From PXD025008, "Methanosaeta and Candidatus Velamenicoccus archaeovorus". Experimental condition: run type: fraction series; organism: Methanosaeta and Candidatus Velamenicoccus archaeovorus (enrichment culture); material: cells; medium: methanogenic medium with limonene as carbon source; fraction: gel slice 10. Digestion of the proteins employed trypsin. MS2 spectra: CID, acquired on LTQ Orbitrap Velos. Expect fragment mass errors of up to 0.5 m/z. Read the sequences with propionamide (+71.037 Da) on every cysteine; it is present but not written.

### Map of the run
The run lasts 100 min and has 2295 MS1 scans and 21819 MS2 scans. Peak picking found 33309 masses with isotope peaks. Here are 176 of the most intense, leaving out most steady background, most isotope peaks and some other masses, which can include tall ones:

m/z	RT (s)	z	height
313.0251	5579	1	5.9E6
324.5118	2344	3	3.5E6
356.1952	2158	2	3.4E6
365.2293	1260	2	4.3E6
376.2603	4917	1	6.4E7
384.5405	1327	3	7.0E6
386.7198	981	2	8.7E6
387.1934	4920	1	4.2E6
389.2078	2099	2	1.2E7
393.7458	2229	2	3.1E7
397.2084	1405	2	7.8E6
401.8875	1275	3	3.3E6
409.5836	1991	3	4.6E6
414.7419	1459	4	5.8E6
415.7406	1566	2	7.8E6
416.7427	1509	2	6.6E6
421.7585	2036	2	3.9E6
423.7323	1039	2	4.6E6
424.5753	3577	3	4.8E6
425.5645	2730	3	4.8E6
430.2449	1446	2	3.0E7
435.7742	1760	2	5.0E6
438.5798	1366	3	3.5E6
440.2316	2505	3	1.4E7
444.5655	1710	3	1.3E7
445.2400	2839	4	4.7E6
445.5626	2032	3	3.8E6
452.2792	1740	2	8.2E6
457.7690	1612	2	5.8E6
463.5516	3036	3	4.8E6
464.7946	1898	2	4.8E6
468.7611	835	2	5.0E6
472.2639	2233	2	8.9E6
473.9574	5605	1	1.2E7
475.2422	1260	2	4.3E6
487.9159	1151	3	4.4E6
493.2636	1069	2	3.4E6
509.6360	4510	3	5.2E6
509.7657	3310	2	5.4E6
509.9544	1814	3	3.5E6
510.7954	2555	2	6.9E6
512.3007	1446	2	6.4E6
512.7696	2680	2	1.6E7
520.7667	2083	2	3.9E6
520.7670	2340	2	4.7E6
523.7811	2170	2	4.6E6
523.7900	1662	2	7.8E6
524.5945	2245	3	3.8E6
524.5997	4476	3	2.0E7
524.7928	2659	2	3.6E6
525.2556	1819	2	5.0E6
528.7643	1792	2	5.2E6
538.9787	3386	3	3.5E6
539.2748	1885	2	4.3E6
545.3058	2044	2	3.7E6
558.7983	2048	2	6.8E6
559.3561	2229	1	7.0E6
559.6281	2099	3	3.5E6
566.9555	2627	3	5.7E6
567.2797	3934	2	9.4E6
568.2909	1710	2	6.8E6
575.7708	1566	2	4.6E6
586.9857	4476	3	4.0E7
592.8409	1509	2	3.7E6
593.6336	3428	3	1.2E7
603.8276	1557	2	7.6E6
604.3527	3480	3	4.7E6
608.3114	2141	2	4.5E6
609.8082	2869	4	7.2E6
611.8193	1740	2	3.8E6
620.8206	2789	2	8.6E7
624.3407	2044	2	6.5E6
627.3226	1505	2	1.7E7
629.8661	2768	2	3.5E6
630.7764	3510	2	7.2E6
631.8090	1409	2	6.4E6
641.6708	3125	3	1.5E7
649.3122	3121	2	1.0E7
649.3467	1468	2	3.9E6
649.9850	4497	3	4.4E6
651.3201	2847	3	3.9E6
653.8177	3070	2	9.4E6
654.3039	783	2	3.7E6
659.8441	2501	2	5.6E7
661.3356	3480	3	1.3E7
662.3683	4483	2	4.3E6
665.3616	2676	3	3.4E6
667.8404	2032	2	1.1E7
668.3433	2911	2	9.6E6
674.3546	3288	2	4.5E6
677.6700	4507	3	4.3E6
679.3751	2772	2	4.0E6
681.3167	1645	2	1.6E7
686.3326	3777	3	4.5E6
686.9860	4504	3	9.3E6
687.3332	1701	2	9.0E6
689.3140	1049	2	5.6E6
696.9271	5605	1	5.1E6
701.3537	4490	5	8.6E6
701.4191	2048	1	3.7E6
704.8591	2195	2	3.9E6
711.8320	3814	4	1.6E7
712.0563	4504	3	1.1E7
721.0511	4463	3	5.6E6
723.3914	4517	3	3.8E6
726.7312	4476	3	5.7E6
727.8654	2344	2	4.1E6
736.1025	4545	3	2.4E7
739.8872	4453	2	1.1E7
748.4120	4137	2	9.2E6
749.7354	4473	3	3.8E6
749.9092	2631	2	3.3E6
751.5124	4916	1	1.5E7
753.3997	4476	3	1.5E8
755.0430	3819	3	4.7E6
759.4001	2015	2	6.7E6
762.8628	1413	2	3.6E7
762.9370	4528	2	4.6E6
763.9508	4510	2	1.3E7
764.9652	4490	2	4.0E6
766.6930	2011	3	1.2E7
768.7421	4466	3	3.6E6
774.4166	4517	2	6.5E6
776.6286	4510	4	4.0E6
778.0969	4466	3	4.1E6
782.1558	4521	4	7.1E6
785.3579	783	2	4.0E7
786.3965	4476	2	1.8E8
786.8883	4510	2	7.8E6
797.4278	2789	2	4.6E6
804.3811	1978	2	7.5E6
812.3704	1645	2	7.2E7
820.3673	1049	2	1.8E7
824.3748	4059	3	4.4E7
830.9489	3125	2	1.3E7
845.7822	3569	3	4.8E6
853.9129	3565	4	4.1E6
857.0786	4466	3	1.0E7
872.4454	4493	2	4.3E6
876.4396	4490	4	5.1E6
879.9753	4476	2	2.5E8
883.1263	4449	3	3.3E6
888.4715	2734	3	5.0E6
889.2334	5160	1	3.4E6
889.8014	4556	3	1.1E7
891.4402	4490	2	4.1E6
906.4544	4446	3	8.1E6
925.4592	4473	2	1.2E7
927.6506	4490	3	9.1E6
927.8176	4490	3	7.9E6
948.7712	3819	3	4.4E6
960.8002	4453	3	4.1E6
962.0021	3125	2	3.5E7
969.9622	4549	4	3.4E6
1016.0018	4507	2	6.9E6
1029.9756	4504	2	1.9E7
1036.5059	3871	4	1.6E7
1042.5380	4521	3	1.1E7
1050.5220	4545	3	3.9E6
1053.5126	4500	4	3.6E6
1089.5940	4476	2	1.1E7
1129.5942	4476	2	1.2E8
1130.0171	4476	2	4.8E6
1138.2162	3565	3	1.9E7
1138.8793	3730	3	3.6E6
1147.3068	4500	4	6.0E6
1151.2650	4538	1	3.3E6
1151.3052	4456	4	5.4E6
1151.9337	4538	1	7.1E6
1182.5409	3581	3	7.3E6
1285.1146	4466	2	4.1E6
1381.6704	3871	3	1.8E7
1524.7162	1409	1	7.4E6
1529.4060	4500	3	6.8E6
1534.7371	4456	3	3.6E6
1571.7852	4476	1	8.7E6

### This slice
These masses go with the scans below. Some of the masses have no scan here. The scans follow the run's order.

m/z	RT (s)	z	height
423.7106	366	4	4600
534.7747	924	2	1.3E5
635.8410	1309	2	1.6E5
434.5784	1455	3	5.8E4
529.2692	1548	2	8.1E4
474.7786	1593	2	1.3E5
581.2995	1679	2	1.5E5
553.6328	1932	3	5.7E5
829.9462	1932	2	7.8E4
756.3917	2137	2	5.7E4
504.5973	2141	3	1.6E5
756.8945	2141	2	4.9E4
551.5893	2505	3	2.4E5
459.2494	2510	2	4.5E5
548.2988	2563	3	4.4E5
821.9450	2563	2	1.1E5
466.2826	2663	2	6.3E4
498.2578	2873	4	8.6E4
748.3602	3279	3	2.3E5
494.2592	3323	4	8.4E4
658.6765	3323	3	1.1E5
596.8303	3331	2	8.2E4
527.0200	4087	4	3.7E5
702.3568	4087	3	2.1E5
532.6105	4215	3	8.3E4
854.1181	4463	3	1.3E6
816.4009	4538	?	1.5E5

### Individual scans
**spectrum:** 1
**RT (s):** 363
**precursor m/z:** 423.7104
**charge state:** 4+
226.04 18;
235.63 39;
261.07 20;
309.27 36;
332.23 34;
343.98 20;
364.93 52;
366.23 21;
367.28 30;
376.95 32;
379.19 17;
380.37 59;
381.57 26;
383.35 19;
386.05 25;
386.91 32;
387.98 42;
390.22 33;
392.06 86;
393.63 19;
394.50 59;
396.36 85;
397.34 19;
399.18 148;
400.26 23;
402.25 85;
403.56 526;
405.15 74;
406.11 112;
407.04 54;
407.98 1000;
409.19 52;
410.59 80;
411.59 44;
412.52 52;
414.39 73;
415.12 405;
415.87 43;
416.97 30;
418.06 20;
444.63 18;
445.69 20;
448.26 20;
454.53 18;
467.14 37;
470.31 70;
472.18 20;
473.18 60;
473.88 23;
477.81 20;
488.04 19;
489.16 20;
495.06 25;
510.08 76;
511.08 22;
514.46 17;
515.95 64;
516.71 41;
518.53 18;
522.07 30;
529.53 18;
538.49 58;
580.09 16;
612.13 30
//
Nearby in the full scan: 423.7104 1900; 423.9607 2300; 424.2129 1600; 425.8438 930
Explained peaks: y(3) (332.23), b(4) (470.31), b(7) 2+ (403.56)
Best hit: M[+15.9949]KGHM[+15.9949]TSKPGSSVANK 0.98

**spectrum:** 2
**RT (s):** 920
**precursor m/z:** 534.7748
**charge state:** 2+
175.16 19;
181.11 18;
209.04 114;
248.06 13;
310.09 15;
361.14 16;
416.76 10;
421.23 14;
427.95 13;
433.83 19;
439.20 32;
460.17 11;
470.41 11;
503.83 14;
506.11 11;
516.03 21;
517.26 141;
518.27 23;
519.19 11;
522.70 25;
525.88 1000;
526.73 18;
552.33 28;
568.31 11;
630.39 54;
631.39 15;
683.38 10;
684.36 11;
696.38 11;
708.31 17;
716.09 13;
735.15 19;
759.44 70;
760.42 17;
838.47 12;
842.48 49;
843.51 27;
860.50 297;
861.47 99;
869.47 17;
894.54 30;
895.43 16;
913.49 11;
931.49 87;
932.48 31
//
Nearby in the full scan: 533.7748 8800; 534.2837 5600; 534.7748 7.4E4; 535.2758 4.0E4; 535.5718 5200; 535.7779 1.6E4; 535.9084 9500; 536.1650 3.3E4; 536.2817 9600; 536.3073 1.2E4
Explained peaks: y(5) (517.26), y(6) (630.39), y(7) (759.44), y(8) (860.50), y(9) (931.49), b(2) (209.04), b(4) (439.20), b(5) (552.33), b(9) (894.54), y(8)-H2O (842.48), p-H2O 2+ (525.88), y(5) isotope (518.27), y(6) isotope (631.39), y(7) isotope (760.42), y(8) isotope (861.47), b(9) isotope (895.43), y(9) isotope (932.48)
Best hit: HATEIGVADR 0.99

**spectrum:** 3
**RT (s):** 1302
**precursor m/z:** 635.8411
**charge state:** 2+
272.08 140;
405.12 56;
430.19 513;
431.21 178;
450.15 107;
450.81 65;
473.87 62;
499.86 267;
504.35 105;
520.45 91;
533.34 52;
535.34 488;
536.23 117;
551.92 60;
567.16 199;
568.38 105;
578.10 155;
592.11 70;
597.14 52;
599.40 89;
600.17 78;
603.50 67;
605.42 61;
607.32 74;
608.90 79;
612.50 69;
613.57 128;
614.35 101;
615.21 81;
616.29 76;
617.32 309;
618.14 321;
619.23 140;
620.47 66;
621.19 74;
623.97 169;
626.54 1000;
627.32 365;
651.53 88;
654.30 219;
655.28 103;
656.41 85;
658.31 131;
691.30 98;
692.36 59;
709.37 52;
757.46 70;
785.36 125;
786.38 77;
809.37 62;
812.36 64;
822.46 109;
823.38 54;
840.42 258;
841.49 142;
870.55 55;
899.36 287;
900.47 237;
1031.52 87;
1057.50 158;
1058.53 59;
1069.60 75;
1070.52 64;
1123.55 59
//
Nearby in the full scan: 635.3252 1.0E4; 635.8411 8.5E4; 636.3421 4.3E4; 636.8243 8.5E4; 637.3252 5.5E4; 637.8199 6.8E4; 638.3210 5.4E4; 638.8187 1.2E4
Explained peaks: -
Best hit: unidentified

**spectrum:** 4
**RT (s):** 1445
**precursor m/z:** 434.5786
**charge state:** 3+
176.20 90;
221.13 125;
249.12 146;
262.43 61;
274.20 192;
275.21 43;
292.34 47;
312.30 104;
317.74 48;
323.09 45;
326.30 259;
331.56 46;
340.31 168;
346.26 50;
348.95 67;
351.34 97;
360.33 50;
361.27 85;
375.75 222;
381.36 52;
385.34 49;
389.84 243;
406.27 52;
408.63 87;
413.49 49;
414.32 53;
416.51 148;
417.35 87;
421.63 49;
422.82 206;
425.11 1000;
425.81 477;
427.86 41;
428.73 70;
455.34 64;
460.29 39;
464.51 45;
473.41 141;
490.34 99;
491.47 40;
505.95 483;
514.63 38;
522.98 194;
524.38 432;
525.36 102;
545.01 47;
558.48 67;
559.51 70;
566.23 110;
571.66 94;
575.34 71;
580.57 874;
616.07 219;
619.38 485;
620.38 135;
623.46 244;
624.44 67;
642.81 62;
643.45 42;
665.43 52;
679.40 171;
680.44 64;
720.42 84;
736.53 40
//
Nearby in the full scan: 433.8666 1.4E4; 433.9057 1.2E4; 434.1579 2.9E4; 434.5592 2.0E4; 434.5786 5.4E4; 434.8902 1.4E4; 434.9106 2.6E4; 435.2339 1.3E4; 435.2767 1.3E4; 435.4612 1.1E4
Explained peaks: y(3) (361.27), y(4) (524.38), y(5) (623.46), y(5) 2+ (312.30), y(6) (736.53), y(9) 2+ (545.01), y(10) 2+ (580.57), y(11) 2+ (616.07), b(4) (351.34), b(4) 2+ (176.20), b(6) (566.23), b(7) (679.40), b(7) 2+ (340.31), b(8) 2+ (389.84), y(4) isotope (525.36), y(5) isotope (624.44), b(7) isotope (680.44)
Best hit: AAAHSQIVYLTK 0.99

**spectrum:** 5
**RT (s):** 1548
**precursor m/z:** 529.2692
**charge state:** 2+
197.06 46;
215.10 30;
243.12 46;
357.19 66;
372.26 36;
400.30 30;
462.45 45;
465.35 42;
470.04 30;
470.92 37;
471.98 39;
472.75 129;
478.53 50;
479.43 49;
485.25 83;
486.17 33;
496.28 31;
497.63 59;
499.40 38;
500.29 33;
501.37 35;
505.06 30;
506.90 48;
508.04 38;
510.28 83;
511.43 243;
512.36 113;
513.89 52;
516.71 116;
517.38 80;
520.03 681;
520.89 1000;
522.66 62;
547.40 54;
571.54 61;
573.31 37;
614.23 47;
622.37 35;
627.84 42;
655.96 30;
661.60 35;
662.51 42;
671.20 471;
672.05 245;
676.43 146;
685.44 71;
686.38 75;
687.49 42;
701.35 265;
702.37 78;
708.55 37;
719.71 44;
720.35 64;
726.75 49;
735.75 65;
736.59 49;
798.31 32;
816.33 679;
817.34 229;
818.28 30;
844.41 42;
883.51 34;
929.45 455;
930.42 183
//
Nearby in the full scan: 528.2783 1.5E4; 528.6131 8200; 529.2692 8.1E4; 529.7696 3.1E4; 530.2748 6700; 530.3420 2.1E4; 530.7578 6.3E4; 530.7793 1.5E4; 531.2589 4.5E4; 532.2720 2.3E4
Explained peaks: y(3) (485.25), y(4) (614.23), y(5) (701.35), y(6) (816.33), y(7) (929.45), b(3) (357.19), b(5) (573.31), b(6) (720.35), b(7) (883.51), y(6)-H2O (798.31), p-H2O 2+ (520.03), y(3) isotope (486.17), y(6) isotope (817.34), y(7) isotope (930.42)
Best hit: KIDSEFYR 0.99

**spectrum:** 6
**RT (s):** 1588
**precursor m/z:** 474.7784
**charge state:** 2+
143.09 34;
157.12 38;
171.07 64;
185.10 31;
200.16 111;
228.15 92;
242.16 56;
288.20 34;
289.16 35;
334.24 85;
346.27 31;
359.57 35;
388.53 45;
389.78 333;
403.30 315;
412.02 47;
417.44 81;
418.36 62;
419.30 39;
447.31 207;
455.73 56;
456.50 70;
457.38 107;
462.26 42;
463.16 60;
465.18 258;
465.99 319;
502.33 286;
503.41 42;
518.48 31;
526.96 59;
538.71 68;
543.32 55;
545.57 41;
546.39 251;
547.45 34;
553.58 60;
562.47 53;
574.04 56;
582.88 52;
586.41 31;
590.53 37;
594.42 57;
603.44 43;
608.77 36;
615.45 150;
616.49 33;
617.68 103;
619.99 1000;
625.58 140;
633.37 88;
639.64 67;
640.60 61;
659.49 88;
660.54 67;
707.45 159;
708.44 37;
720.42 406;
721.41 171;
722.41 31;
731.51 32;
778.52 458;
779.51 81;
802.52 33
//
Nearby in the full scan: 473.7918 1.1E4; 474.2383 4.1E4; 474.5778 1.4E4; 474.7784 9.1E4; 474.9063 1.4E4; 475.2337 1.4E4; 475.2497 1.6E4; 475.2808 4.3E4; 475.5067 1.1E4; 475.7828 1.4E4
Explained peaks: y(3) (346.27), y(4) (403.30), y(5) (502.33), y(6) (615.45), y(7) (778.52), y(7) 2+ (389.78), b(2) (171.07), b(3) (334.24), b(4) (447.31), b(5) (546.39), b(6) (603.44), b(7) (731.51), b(8) (802.52), y(2)-H2O (200.16), a(2) (143.09), p-H2O 2+ (465.99), y(5) isotope (503.41), b(5) isotope (547.45), y(6) isotope (616.49), y(7) isotope (779.51)
Best hit: AVYLVGQAK 0.99

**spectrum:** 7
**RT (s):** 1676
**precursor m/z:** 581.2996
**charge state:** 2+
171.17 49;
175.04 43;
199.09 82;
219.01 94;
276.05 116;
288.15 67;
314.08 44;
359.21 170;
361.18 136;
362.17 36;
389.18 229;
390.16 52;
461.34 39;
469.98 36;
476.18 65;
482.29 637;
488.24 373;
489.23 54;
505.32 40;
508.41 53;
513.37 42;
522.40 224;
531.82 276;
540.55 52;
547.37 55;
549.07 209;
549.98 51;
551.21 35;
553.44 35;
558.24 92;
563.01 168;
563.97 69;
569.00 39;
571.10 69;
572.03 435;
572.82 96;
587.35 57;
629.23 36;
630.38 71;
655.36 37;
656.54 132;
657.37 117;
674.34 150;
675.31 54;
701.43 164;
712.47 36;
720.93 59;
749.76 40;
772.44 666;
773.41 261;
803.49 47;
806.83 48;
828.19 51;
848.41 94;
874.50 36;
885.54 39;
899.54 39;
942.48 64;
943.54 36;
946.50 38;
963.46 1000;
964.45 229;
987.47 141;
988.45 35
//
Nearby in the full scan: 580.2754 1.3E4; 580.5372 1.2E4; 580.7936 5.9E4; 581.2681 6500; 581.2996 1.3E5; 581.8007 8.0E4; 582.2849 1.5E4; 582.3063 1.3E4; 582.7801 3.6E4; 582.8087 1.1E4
Explained peaks: y(1) (175.04), y(2) (288.15), y(3) (359.21), y(4) (488.24), y(5) (587.35), y(6) (701.43), y(7) (848.41), y(8) (963.46), y(8) 2+ (482.29), y(9) 2+ (531.82), b(2) (199.09), b(3) (314.08), b(6) (674.34), b(7) (803.49), b(8) (874.50), b(9) (987.47), y(8)-NH3 (946.50), b(5)-NH3 (558.24), a(2) (171.17), p-H2O 2+ (572.03), y(4) isotope (489.23), b(6) isotope (675.31), y(8) isotope (964.45), b(9) isotope (988.45)
Best hit: VVDM[+15.9949]NVEALR 0.99

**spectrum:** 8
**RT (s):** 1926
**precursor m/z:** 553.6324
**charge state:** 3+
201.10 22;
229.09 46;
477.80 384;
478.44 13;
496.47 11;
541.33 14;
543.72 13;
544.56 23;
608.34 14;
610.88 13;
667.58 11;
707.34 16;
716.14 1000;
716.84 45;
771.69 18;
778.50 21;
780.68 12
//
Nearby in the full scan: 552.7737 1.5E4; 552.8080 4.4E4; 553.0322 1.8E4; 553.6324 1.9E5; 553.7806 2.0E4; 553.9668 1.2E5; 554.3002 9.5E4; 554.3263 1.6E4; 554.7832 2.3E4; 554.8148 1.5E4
Explained peaks: y(13) 2+ (716.14), y(13) 3+ (477.80), b(2) (229.09), a(2) (201.10)
Best hit: VEPISVTESKEAIEK 0.90

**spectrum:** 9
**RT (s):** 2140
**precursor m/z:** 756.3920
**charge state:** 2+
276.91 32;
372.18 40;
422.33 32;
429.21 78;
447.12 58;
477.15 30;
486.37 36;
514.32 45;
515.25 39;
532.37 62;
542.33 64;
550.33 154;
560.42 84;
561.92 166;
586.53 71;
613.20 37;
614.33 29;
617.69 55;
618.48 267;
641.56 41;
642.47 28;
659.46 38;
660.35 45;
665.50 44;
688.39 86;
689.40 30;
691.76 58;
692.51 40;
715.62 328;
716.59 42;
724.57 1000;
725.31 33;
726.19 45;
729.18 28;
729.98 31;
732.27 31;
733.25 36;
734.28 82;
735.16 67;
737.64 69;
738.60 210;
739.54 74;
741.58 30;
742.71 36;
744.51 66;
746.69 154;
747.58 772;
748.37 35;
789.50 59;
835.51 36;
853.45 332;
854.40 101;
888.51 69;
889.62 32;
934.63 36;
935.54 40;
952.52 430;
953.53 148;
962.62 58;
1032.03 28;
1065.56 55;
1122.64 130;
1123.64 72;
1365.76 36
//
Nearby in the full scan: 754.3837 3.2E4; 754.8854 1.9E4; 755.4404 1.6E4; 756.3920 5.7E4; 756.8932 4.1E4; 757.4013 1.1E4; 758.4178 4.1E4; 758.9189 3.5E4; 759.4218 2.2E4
Explained peaks: y(3) (422.33), y(4) (550.33), y(5) (665.50), y(7) (853.45), y(8) (952.52), y(9) (1065.56), y(10) (1122.64), y(10) 2+ (561.92), y(11) 2+ (618.48), b(4) (447.12), b(5) (560.42), b(6) (659.46), b(9) (962.62), y(7)-H2O (835.51), y(8)-NH3 (935.54), b(3)-H2O (372.18), b(4)-H2O (429.21), b(5)-H2O (542.33), p-H2O 2+ (747.58), y(7) isotope (854.40), y(8) isotope (953.53), y(10) isotope (1123.64)
Best hit: EFIGIVTSDKM[+15.9949]QK 0.99

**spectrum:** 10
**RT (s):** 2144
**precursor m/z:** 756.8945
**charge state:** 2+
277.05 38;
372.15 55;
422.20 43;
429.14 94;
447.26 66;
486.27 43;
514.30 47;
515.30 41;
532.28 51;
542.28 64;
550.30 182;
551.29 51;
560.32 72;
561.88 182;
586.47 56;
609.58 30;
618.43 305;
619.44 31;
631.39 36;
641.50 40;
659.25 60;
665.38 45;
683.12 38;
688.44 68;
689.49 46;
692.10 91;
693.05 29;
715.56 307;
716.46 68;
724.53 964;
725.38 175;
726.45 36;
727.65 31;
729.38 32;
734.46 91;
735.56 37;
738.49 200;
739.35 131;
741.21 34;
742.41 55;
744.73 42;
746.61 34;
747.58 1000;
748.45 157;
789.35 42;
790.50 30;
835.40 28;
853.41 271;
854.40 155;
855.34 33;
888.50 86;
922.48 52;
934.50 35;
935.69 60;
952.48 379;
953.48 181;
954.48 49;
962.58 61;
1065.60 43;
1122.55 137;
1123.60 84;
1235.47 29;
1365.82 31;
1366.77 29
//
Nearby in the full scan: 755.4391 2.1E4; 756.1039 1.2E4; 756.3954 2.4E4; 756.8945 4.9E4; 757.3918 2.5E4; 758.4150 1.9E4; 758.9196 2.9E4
Explained peaks: y(3) (422.20), y(4) (550.30), y(5) (665.38), y(7) (853.41), y(8) (952.48), y(9) (1065.60), y(10) (1122.55), y(10) 2+ (561.88), y(11) 2+ (618.43), y(12) 2+ (692.10), b(2) (277.05), b(4) (447.26), b(5) (560.32), b(6) (659.25), b(9) (962.58), y(7)-H2O (835.40), b(3)-H2O (372.15), b(4)-H2O (429.14), b(5)-H2O (542.28), b(6)-H2O (641.50), b(7)-H2O (742.41), a(6) (631.39), p-H2O 2+ (747.58), y(4) isotope (551.29), y(7) isotope (854.40), y(8) isotope (953.48), y(10) isotope (1123.60)
Best hit: EFIGIVTSDKM[+15.9949]QK selected as M+1 0.99

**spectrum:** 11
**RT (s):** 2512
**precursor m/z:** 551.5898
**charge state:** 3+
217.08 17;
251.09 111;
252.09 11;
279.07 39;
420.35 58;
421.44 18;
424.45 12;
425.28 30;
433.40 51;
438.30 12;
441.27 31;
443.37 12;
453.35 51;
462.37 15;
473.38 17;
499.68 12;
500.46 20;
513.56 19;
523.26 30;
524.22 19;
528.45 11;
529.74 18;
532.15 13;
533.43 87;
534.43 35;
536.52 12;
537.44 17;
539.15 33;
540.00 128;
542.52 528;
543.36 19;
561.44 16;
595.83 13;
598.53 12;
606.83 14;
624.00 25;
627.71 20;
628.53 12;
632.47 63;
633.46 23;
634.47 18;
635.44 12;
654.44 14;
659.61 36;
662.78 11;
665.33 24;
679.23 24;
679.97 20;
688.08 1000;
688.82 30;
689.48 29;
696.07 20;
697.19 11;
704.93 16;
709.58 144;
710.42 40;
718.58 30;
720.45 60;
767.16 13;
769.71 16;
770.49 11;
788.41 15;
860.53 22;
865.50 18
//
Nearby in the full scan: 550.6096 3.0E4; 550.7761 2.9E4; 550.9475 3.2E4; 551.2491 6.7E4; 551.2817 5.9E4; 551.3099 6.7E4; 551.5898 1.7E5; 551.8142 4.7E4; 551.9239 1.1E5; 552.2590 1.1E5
Explained peaks: y(3) (441.27), y(4) (540.00), y(7) 2+ (433.40), y(10) 2+ (624.00), y(11) 2+ (659.61), y(12) 2+ (688.08), b(2) (279.07), y(4)-NH3 (523.26), a(2) (251.09)
Best hit: DYGAHPFPNNVMYK 0.99

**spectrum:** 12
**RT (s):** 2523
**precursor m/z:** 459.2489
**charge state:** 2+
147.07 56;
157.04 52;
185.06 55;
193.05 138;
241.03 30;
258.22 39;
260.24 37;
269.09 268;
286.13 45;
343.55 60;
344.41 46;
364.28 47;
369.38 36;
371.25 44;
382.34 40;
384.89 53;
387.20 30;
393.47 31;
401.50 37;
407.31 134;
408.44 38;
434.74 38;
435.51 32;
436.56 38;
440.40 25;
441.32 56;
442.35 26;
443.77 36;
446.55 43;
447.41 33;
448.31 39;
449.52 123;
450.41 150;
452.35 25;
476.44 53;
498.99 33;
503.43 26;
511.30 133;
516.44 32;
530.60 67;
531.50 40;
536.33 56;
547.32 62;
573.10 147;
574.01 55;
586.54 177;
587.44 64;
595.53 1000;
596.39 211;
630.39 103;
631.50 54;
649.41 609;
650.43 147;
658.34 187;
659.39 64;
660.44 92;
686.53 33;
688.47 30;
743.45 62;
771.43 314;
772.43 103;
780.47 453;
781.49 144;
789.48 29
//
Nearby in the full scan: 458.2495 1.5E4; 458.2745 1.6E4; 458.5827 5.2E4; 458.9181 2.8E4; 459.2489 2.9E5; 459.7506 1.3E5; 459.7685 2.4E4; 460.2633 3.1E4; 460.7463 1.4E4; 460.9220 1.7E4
Explained peaks: y(1) (147.07), y(2) (260.24), y(3) (407.31), y(4) (536.33), y(5) (649.41), y(6) (780.47), b(2) (269.09), b(4) (511.30), b(5) (658.34), b(6) (771.43), b(3)-H2O (364.28), a(5) (630.39), a(6) (743.45), p-H2O 2+ (450.41), y(3) isotope (408.44), y(5) isotope (650.43), b(5) isotope (659.39), b(6) isotope (772.43), y(6) isotope (781.49)
Best hit: HMLEFLK 0.99

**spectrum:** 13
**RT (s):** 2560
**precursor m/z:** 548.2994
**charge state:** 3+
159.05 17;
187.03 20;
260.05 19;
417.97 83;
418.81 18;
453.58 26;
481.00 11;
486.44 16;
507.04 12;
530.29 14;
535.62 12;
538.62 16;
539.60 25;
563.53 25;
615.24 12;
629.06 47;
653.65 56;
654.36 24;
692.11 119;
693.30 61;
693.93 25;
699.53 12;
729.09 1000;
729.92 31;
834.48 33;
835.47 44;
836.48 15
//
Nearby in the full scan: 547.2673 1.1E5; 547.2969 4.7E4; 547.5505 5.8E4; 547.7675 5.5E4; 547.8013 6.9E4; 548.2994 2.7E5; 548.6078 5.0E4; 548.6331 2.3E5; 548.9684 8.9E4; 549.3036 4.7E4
Explained peaks: y(10) 2+ (563.53), y(11) 2+ (629.06), y(13) 2+ (729.09), b(2) (187.03)
Best hit: SVAEMIVVDRPAVEK 0.99

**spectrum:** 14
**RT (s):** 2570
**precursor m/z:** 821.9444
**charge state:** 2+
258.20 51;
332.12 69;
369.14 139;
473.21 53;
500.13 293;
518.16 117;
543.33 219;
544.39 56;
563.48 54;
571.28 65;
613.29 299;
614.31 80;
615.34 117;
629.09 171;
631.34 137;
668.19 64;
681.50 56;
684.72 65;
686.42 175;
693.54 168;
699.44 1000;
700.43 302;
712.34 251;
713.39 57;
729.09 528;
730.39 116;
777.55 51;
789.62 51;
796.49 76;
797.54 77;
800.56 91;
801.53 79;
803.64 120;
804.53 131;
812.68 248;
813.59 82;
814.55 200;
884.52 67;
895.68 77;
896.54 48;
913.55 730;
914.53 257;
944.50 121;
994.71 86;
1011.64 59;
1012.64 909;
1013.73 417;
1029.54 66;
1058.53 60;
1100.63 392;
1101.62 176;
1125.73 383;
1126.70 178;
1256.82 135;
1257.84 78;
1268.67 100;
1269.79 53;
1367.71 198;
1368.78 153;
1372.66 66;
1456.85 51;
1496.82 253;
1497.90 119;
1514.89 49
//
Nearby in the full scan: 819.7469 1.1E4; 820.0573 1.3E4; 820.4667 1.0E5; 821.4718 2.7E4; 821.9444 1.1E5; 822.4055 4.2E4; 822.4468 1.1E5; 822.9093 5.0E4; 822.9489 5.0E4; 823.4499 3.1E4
The same neutral mass as scan 13, at another charge and at about the same time. Recurring here: that scan's y(10) 2+, y(11) 2+ and y(13) 2+.
Explained peaks: y(5) (543.33), y(6) (699.44), y(7) (814.55), y(8) (913.55), y(9) (1012.64), y(10) (1125.73), y(10) 2+ (563.48), y(11) (1256.82), y(11) 2+ (629.09), y(12) 2+ (693.54), y(13) (1456.85), y(13) 2+ (729.09), b(5) (518.16), b(6) (631.34), b(7) (730.39), b(9) (944.50), b(10) (1100.63), b(12) (1268.67), b(13) (1367.71), b(14) (1496.82), y(6)-H2O (681.50), y(7)-H2O (796.49), y(7)-NH3 (797.54), y(8)-H2O (895.68), b(4)-H2O (369.14), b(5)-H2O (500.13), b(6)-H2O (613.29), b(7)-H2O (712.34), y(5) isotope (544.39), y(6) isotope (700.43), y(8) isotope (914.53), y(9) isotope (1013.73), b(10) isotope (1101.62), y(10) isotope (1126.70), y(11) isotope (1257.84), b(12) isotope (1269.79), b(14) isotope (1497.90)
Best hit: SVAEMIVVDRPAVEK 0.99

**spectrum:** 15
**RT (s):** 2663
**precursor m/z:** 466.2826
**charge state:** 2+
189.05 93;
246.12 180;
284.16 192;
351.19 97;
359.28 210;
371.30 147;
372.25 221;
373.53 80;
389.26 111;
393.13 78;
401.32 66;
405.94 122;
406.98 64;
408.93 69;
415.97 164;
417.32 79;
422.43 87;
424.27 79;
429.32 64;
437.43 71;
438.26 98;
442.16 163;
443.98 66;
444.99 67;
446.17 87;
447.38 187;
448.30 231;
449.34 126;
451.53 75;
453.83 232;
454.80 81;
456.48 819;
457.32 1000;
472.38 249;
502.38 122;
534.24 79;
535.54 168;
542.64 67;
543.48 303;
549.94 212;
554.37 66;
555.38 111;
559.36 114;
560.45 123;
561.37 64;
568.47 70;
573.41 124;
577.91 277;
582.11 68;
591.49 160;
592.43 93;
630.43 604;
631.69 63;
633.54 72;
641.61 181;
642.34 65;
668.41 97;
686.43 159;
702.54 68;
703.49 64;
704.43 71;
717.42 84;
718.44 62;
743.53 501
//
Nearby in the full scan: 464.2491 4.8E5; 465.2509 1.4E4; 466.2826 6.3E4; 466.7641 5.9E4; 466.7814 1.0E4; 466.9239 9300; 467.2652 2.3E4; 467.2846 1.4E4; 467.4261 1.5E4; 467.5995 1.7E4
Explained peaks: y(2) (246.12), y(3) (359.28), y(4) (472.38), y(5) (543.48), y(6) (630.43), y(7) (743.53), b(2) (189.05), b(4) (389.26), b(6) (573.41), b(7) (686.43), b(3)-H2O (284.16), b(4)-H2O (371.30), b(6)-H2O (555.38), b(7)-H2O (668.41), y(7) 2+ or b(4)-NH3 (372.25), p-H2O 2+ (457.32)
Best hit: STISALLAR 0.99

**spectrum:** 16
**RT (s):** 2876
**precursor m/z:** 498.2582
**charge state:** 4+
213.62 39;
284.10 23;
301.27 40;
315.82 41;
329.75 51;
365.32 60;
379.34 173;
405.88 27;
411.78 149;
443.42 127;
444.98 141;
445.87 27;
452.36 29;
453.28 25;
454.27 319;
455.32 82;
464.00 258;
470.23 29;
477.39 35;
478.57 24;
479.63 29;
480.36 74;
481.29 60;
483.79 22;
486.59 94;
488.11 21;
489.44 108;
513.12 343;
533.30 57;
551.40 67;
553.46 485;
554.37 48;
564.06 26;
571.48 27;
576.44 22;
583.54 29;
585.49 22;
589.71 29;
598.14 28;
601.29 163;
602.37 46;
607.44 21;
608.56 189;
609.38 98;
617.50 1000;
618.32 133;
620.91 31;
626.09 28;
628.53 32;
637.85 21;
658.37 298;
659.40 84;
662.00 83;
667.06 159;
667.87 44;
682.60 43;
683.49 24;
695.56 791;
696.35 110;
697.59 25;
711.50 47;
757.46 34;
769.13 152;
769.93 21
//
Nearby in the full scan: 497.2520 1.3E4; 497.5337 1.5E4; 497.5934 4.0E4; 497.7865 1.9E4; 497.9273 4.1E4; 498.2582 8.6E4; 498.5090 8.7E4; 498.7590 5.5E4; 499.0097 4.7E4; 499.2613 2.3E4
Explained peaks: y(9) 2+ (553.46), y(10) 2+ (617.50), y(11) 2+ (667.06), y(11) 3+ (444.98), y(12) 2+ (695.56), y(12) 3+ (464.00), y(13) 2+ (769.13), y(13) 3+ (513.12), b(4) (454.27), b(5) (601.29), b(6) (658.37), b(7) (757.46), b(7) 2+ (379.34), b(8) 2+ (443.42), b(4) isotope (455.32), b(5) isotope (602.37), b(6) isotope (659.40)
Best hit: KDPIFGVQFHPESIM[+15.9949]TK 0.98

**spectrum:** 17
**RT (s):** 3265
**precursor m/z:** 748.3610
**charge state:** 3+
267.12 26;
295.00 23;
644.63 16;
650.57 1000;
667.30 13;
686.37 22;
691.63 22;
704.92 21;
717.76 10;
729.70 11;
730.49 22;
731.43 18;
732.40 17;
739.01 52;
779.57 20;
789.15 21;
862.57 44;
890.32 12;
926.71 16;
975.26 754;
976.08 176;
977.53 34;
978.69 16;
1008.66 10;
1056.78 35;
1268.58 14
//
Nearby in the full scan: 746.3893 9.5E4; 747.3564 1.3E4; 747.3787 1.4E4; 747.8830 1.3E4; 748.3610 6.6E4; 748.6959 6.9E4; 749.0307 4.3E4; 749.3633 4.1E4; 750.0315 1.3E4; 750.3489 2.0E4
Explained peaks: y(6) (686.37), y(15) 2+ (789.15), y(16) 2+ (862.57), y(18) 2+ (975.26), y(18) 3+ (650.57), y(19) 2+ (1056.78), y(19) 3+ (704.92), b(2) (295.00), a(2) (267.12)
Best hit: MYPQFAATADKEGFPEIAEK 0.90

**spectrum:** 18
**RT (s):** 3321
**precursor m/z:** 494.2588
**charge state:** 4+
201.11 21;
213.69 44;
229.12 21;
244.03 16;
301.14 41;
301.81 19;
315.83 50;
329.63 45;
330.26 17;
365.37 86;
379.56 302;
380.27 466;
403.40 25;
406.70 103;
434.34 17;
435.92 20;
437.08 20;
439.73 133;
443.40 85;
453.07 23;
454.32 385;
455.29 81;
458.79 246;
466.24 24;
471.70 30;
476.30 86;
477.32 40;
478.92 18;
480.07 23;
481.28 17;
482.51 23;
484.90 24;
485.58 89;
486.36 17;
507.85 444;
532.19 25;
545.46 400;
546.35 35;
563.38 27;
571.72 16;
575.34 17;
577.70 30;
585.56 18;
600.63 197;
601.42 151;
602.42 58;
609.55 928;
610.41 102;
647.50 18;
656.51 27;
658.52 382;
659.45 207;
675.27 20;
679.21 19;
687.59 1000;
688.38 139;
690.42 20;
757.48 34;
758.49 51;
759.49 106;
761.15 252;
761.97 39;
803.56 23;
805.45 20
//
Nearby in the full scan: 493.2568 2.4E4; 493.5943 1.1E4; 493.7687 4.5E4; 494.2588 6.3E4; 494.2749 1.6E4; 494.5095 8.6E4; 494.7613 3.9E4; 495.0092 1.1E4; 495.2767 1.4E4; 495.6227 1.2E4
Compared with scan 16, this peptide measures about 16.00 Da lighter. Recurring here: scan 16's b(4), b(6), b(7) and b(8) 2+. Shifted by that mass, divided by the ion's charge: that scan's y(9) 2+ to 545.46, y(10) 2+ to 609.55, y(11) 3+ to 439.73, y(12) 2+ to 687.59, y(12) 3+ to 458.79.
Explained peaks: y(7) (805.45), y(7) 2+ (403.40), y(9) 2+ (545.46), y(10) 2+ (609.55), y(10) 3+ (406.70), y(11) 3+ (439.73), y(12) 2+ (687.59), y(12) 3+ (458.79), y(13) 2+ (761.15), b(4) (454.32), b(6) (658.52), b(7) (757.48), b(8) 2+ (443.40), y(10)-H2O 2+ (600.63), b(7) 2+ or y(3) (379.56), y(13) 3+ or b(9)-H2O 2+ (507.85), b(4) isotope (455.29), b(6) isotope (659.45)
Best hit: KDPIFGVQFHPESIMTK 0.99

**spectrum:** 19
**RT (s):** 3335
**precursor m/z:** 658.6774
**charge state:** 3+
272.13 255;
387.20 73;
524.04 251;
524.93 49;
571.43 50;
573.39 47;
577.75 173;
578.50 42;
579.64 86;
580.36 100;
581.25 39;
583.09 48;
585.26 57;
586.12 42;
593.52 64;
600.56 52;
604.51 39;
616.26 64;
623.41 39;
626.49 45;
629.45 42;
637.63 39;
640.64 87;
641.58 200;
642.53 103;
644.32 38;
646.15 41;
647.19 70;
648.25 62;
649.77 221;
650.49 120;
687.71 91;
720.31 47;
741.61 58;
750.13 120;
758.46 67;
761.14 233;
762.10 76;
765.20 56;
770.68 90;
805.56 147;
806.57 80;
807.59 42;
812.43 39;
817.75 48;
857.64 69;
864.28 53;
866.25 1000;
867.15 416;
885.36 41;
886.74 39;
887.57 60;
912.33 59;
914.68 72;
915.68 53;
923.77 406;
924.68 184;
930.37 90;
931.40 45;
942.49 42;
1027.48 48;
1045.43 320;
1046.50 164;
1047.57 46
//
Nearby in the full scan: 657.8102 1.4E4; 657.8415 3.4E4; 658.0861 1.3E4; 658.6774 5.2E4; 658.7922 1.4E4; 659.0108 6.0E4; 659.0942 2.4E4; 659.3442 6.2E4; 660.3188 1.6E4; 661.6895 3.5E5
The same neutral mass as scan 18, in a different charge state and at about the same time. Recurring here: that scan's y(7), y(12) 2+ and y(13) 2+.
Explained peaks: y(7) (805.56), y(8) (942.49), y(12) 2+ (687.71), y(13) 2+ (761.14), y(15) 2+ (866.25), y(15) 3+ (577.75), y(16) 2+ (923.77), b(8) (885.36), b(10) 2+ (585.26), y(7) isotope (806.57)
Best hit: KDPIFGVQFHPESIMTK 0.99

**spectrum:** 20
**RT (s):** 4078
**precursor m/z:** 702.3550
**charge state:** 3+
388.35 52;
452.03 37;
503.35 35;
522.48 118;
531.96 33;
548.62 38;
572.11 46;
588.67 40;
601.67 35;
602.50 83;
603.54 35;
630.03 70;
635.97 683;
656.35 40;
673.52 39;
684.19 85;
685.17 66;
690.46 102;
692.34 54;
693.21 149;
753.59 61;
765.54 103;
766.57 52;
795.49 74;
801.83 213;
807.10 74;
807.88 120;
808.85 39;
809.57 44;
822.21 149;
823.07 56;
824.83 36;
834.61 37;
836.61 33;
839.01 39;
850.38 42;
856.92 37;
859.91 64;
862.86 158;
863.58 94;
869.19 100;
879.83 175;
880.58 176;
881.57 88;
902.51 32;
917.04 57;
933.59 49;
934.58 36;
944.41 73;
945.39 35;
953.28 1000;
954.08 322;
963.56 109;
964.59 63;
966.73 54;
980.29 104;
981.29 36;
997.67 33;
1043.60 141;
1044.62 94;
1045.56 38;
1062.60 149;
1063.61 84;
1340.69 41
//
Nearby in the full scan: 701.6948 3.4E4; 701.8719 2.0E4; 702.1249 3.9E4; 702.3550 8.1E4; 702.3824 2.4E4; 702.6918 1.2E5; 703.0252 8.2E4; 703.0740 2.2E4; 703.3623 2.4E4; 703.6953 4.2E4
Explained peaks: y(3) (388.35), y(4) (503.35), y(5) (602.50), y(6) (765.54), y(7) (880.58), y(8) (1043.60), y(8) 2+ (522.48), y(9) 2+ (572.11), y(12) 2+ (753.59), y(13) 2+ (822.21), y(14) 2+ (879.83), y(15) 2+ (953.28), y(15) 3+ (635.97), b(8) (963.56), b(9) (1062.60), b(9) 2+ (531.96), b(11) (1340.69), b(13) 2+ (801.83), b(16) 2+ (980.29), y(7)-NH3 (863.58), y(5) isotope (603.54), y(6) isotope (766.57), y(7) isotope (881.57), b(8) isotope (964.59), b(9) isotope (1063.61)
Best hit: SIFDHSYLVYDYVDKIK 0.99

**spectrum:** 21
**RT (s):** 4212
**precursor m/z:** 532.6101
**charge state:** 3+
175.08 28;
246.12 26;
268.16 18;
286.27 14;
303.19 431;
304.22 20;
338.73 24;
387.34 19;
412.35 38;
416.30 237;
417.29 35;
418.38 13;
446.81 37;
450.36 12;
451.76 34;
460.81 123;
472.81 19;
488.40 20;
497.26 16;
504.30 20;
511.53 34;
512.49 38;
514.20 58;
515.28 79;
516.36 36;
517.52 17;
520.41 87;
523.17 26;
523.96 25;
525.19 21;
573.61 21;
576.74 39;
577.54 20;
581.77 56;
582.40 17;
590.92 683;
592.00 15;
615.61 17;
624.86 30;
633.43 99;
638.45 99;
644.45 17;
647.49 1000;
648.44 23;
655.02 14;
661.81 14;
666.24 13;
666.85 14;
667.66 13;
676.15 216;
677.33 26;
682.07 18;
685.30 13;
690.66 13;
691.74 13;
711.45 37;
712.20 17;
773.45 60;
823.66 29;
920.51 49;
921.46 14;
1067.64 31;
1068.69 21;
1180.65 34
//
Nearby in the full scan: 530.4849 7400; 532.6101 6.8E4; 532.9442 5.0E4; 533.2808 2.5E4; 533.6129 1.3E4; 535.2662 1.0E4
Explained peaks: y(1) (175.08), y(2) (246.12), y(3) (303.19), y(4) (416.30), y(6) 2+ (338.73), y(7) (823.66), y(7) 2+ (412.35), b(7) (773.45), b(8) (920.51), b(8) 2+ (460.81), b(9) (1067.64), b(10) (1180.65), b(10) 2+ (590.92), b(11) 2+ (647.49), b(12) 2+ (676.15), b(13) 2+ (711.45), y(5)-NH3 (512.49), b(8)-H2O 2+ (451.76), b(11)-H2O 2+ (638.45), y(4) isotope (417.29), b(8) isotope (921.46), b(9) isotope (1068.69)
Best hit: DGRDVTEFFLLGAR 0.99

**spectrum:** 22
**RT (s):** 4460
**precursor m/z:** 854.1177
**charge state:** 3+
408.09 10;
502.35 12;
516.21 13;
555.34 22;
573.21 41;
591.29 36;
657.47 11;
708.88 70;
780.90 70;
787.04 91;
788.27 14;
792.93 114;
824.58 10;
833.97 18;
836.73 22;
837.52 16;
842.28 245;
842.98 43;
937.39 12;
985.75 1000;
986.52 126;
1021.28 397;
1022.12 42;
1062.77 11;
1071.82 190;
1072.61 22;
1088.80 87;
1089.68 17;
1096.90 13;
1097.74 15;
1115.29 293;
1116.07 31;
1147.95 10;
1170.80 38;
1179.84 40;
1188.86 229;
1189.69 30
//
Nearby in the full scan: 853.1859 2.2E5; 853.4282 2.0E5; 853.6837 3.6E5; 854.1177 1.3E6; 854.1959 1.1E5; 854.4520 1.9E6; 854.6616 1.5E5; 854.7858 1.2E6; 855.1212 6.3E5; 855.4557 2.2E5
Explained peaks: y(14) 2+ (836.73), y(17) 2+ (985.75), y(18) 2+ (1021.28), y(19) 2+ (1071.82), y(20) 2+ (1115.29), y(21) 2+ (1188.86), y(21) 3+ (792.93), b(6) (591.29), b(6)-H2O (573.21), y(7)-NH3 or b(16)-H2O 2+ (842.28)
Best hit: ALFSTAPSLVQEAEEKEIEDLIK 0.90

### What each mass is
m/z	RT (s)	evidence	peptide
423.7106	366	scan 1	M[+15.9949]KGHM[+15.9949]TSKPGSSVANK
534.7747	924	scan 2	HATEIGVADR
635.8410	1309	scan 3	no label
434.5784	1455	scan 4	AAAHSQIVYLTK
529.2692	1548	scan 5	KIDSEFYR
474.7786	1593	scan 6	AVYLVGQAK
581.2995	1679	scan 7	VVDM[+15.9949]NVEALR
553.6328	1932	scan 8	VEPISVTESKEAIEK
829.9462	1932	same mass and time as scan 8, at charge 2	VEPISVTESKEAIEK
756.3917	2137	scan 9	EFIGIVTSDKM[+15.9949]QK
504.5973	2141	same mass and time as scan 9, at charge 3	EFIGIVTSDKM[+15.9949]QK
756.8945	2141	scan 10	EFIGIVTSDKM[+15.9949]QK selected as M+1
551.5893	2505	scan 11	DYGAHPFPNNVMYK
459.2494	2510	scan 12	HMLEFLK
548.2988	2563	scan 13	SVAEMIVVDRPAVEK
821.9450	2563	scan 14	SVAEMIVVDRPAVEK
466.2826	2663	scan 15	STISALLAR
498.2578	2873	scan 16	KDPIFGVQFHPESIM[+15.9949]TK
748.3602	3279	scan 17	MYPQFAATADKEGFPEIAEK
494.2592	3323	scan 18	KDPIFGVQFHPESIMTK
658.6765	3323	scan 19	KDPIFGVQFHPESIMTK
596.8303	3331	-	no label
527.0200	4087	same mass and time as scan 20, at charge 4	SIFDHSYLVYDYVDKIK
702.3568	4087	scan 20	SIFDHSYLVYDYVDKIK
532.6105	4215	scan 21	DGRDVTEFFLLGAR
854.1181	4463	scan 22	ALFSTAPSLVQEAEEKEIEDLIK
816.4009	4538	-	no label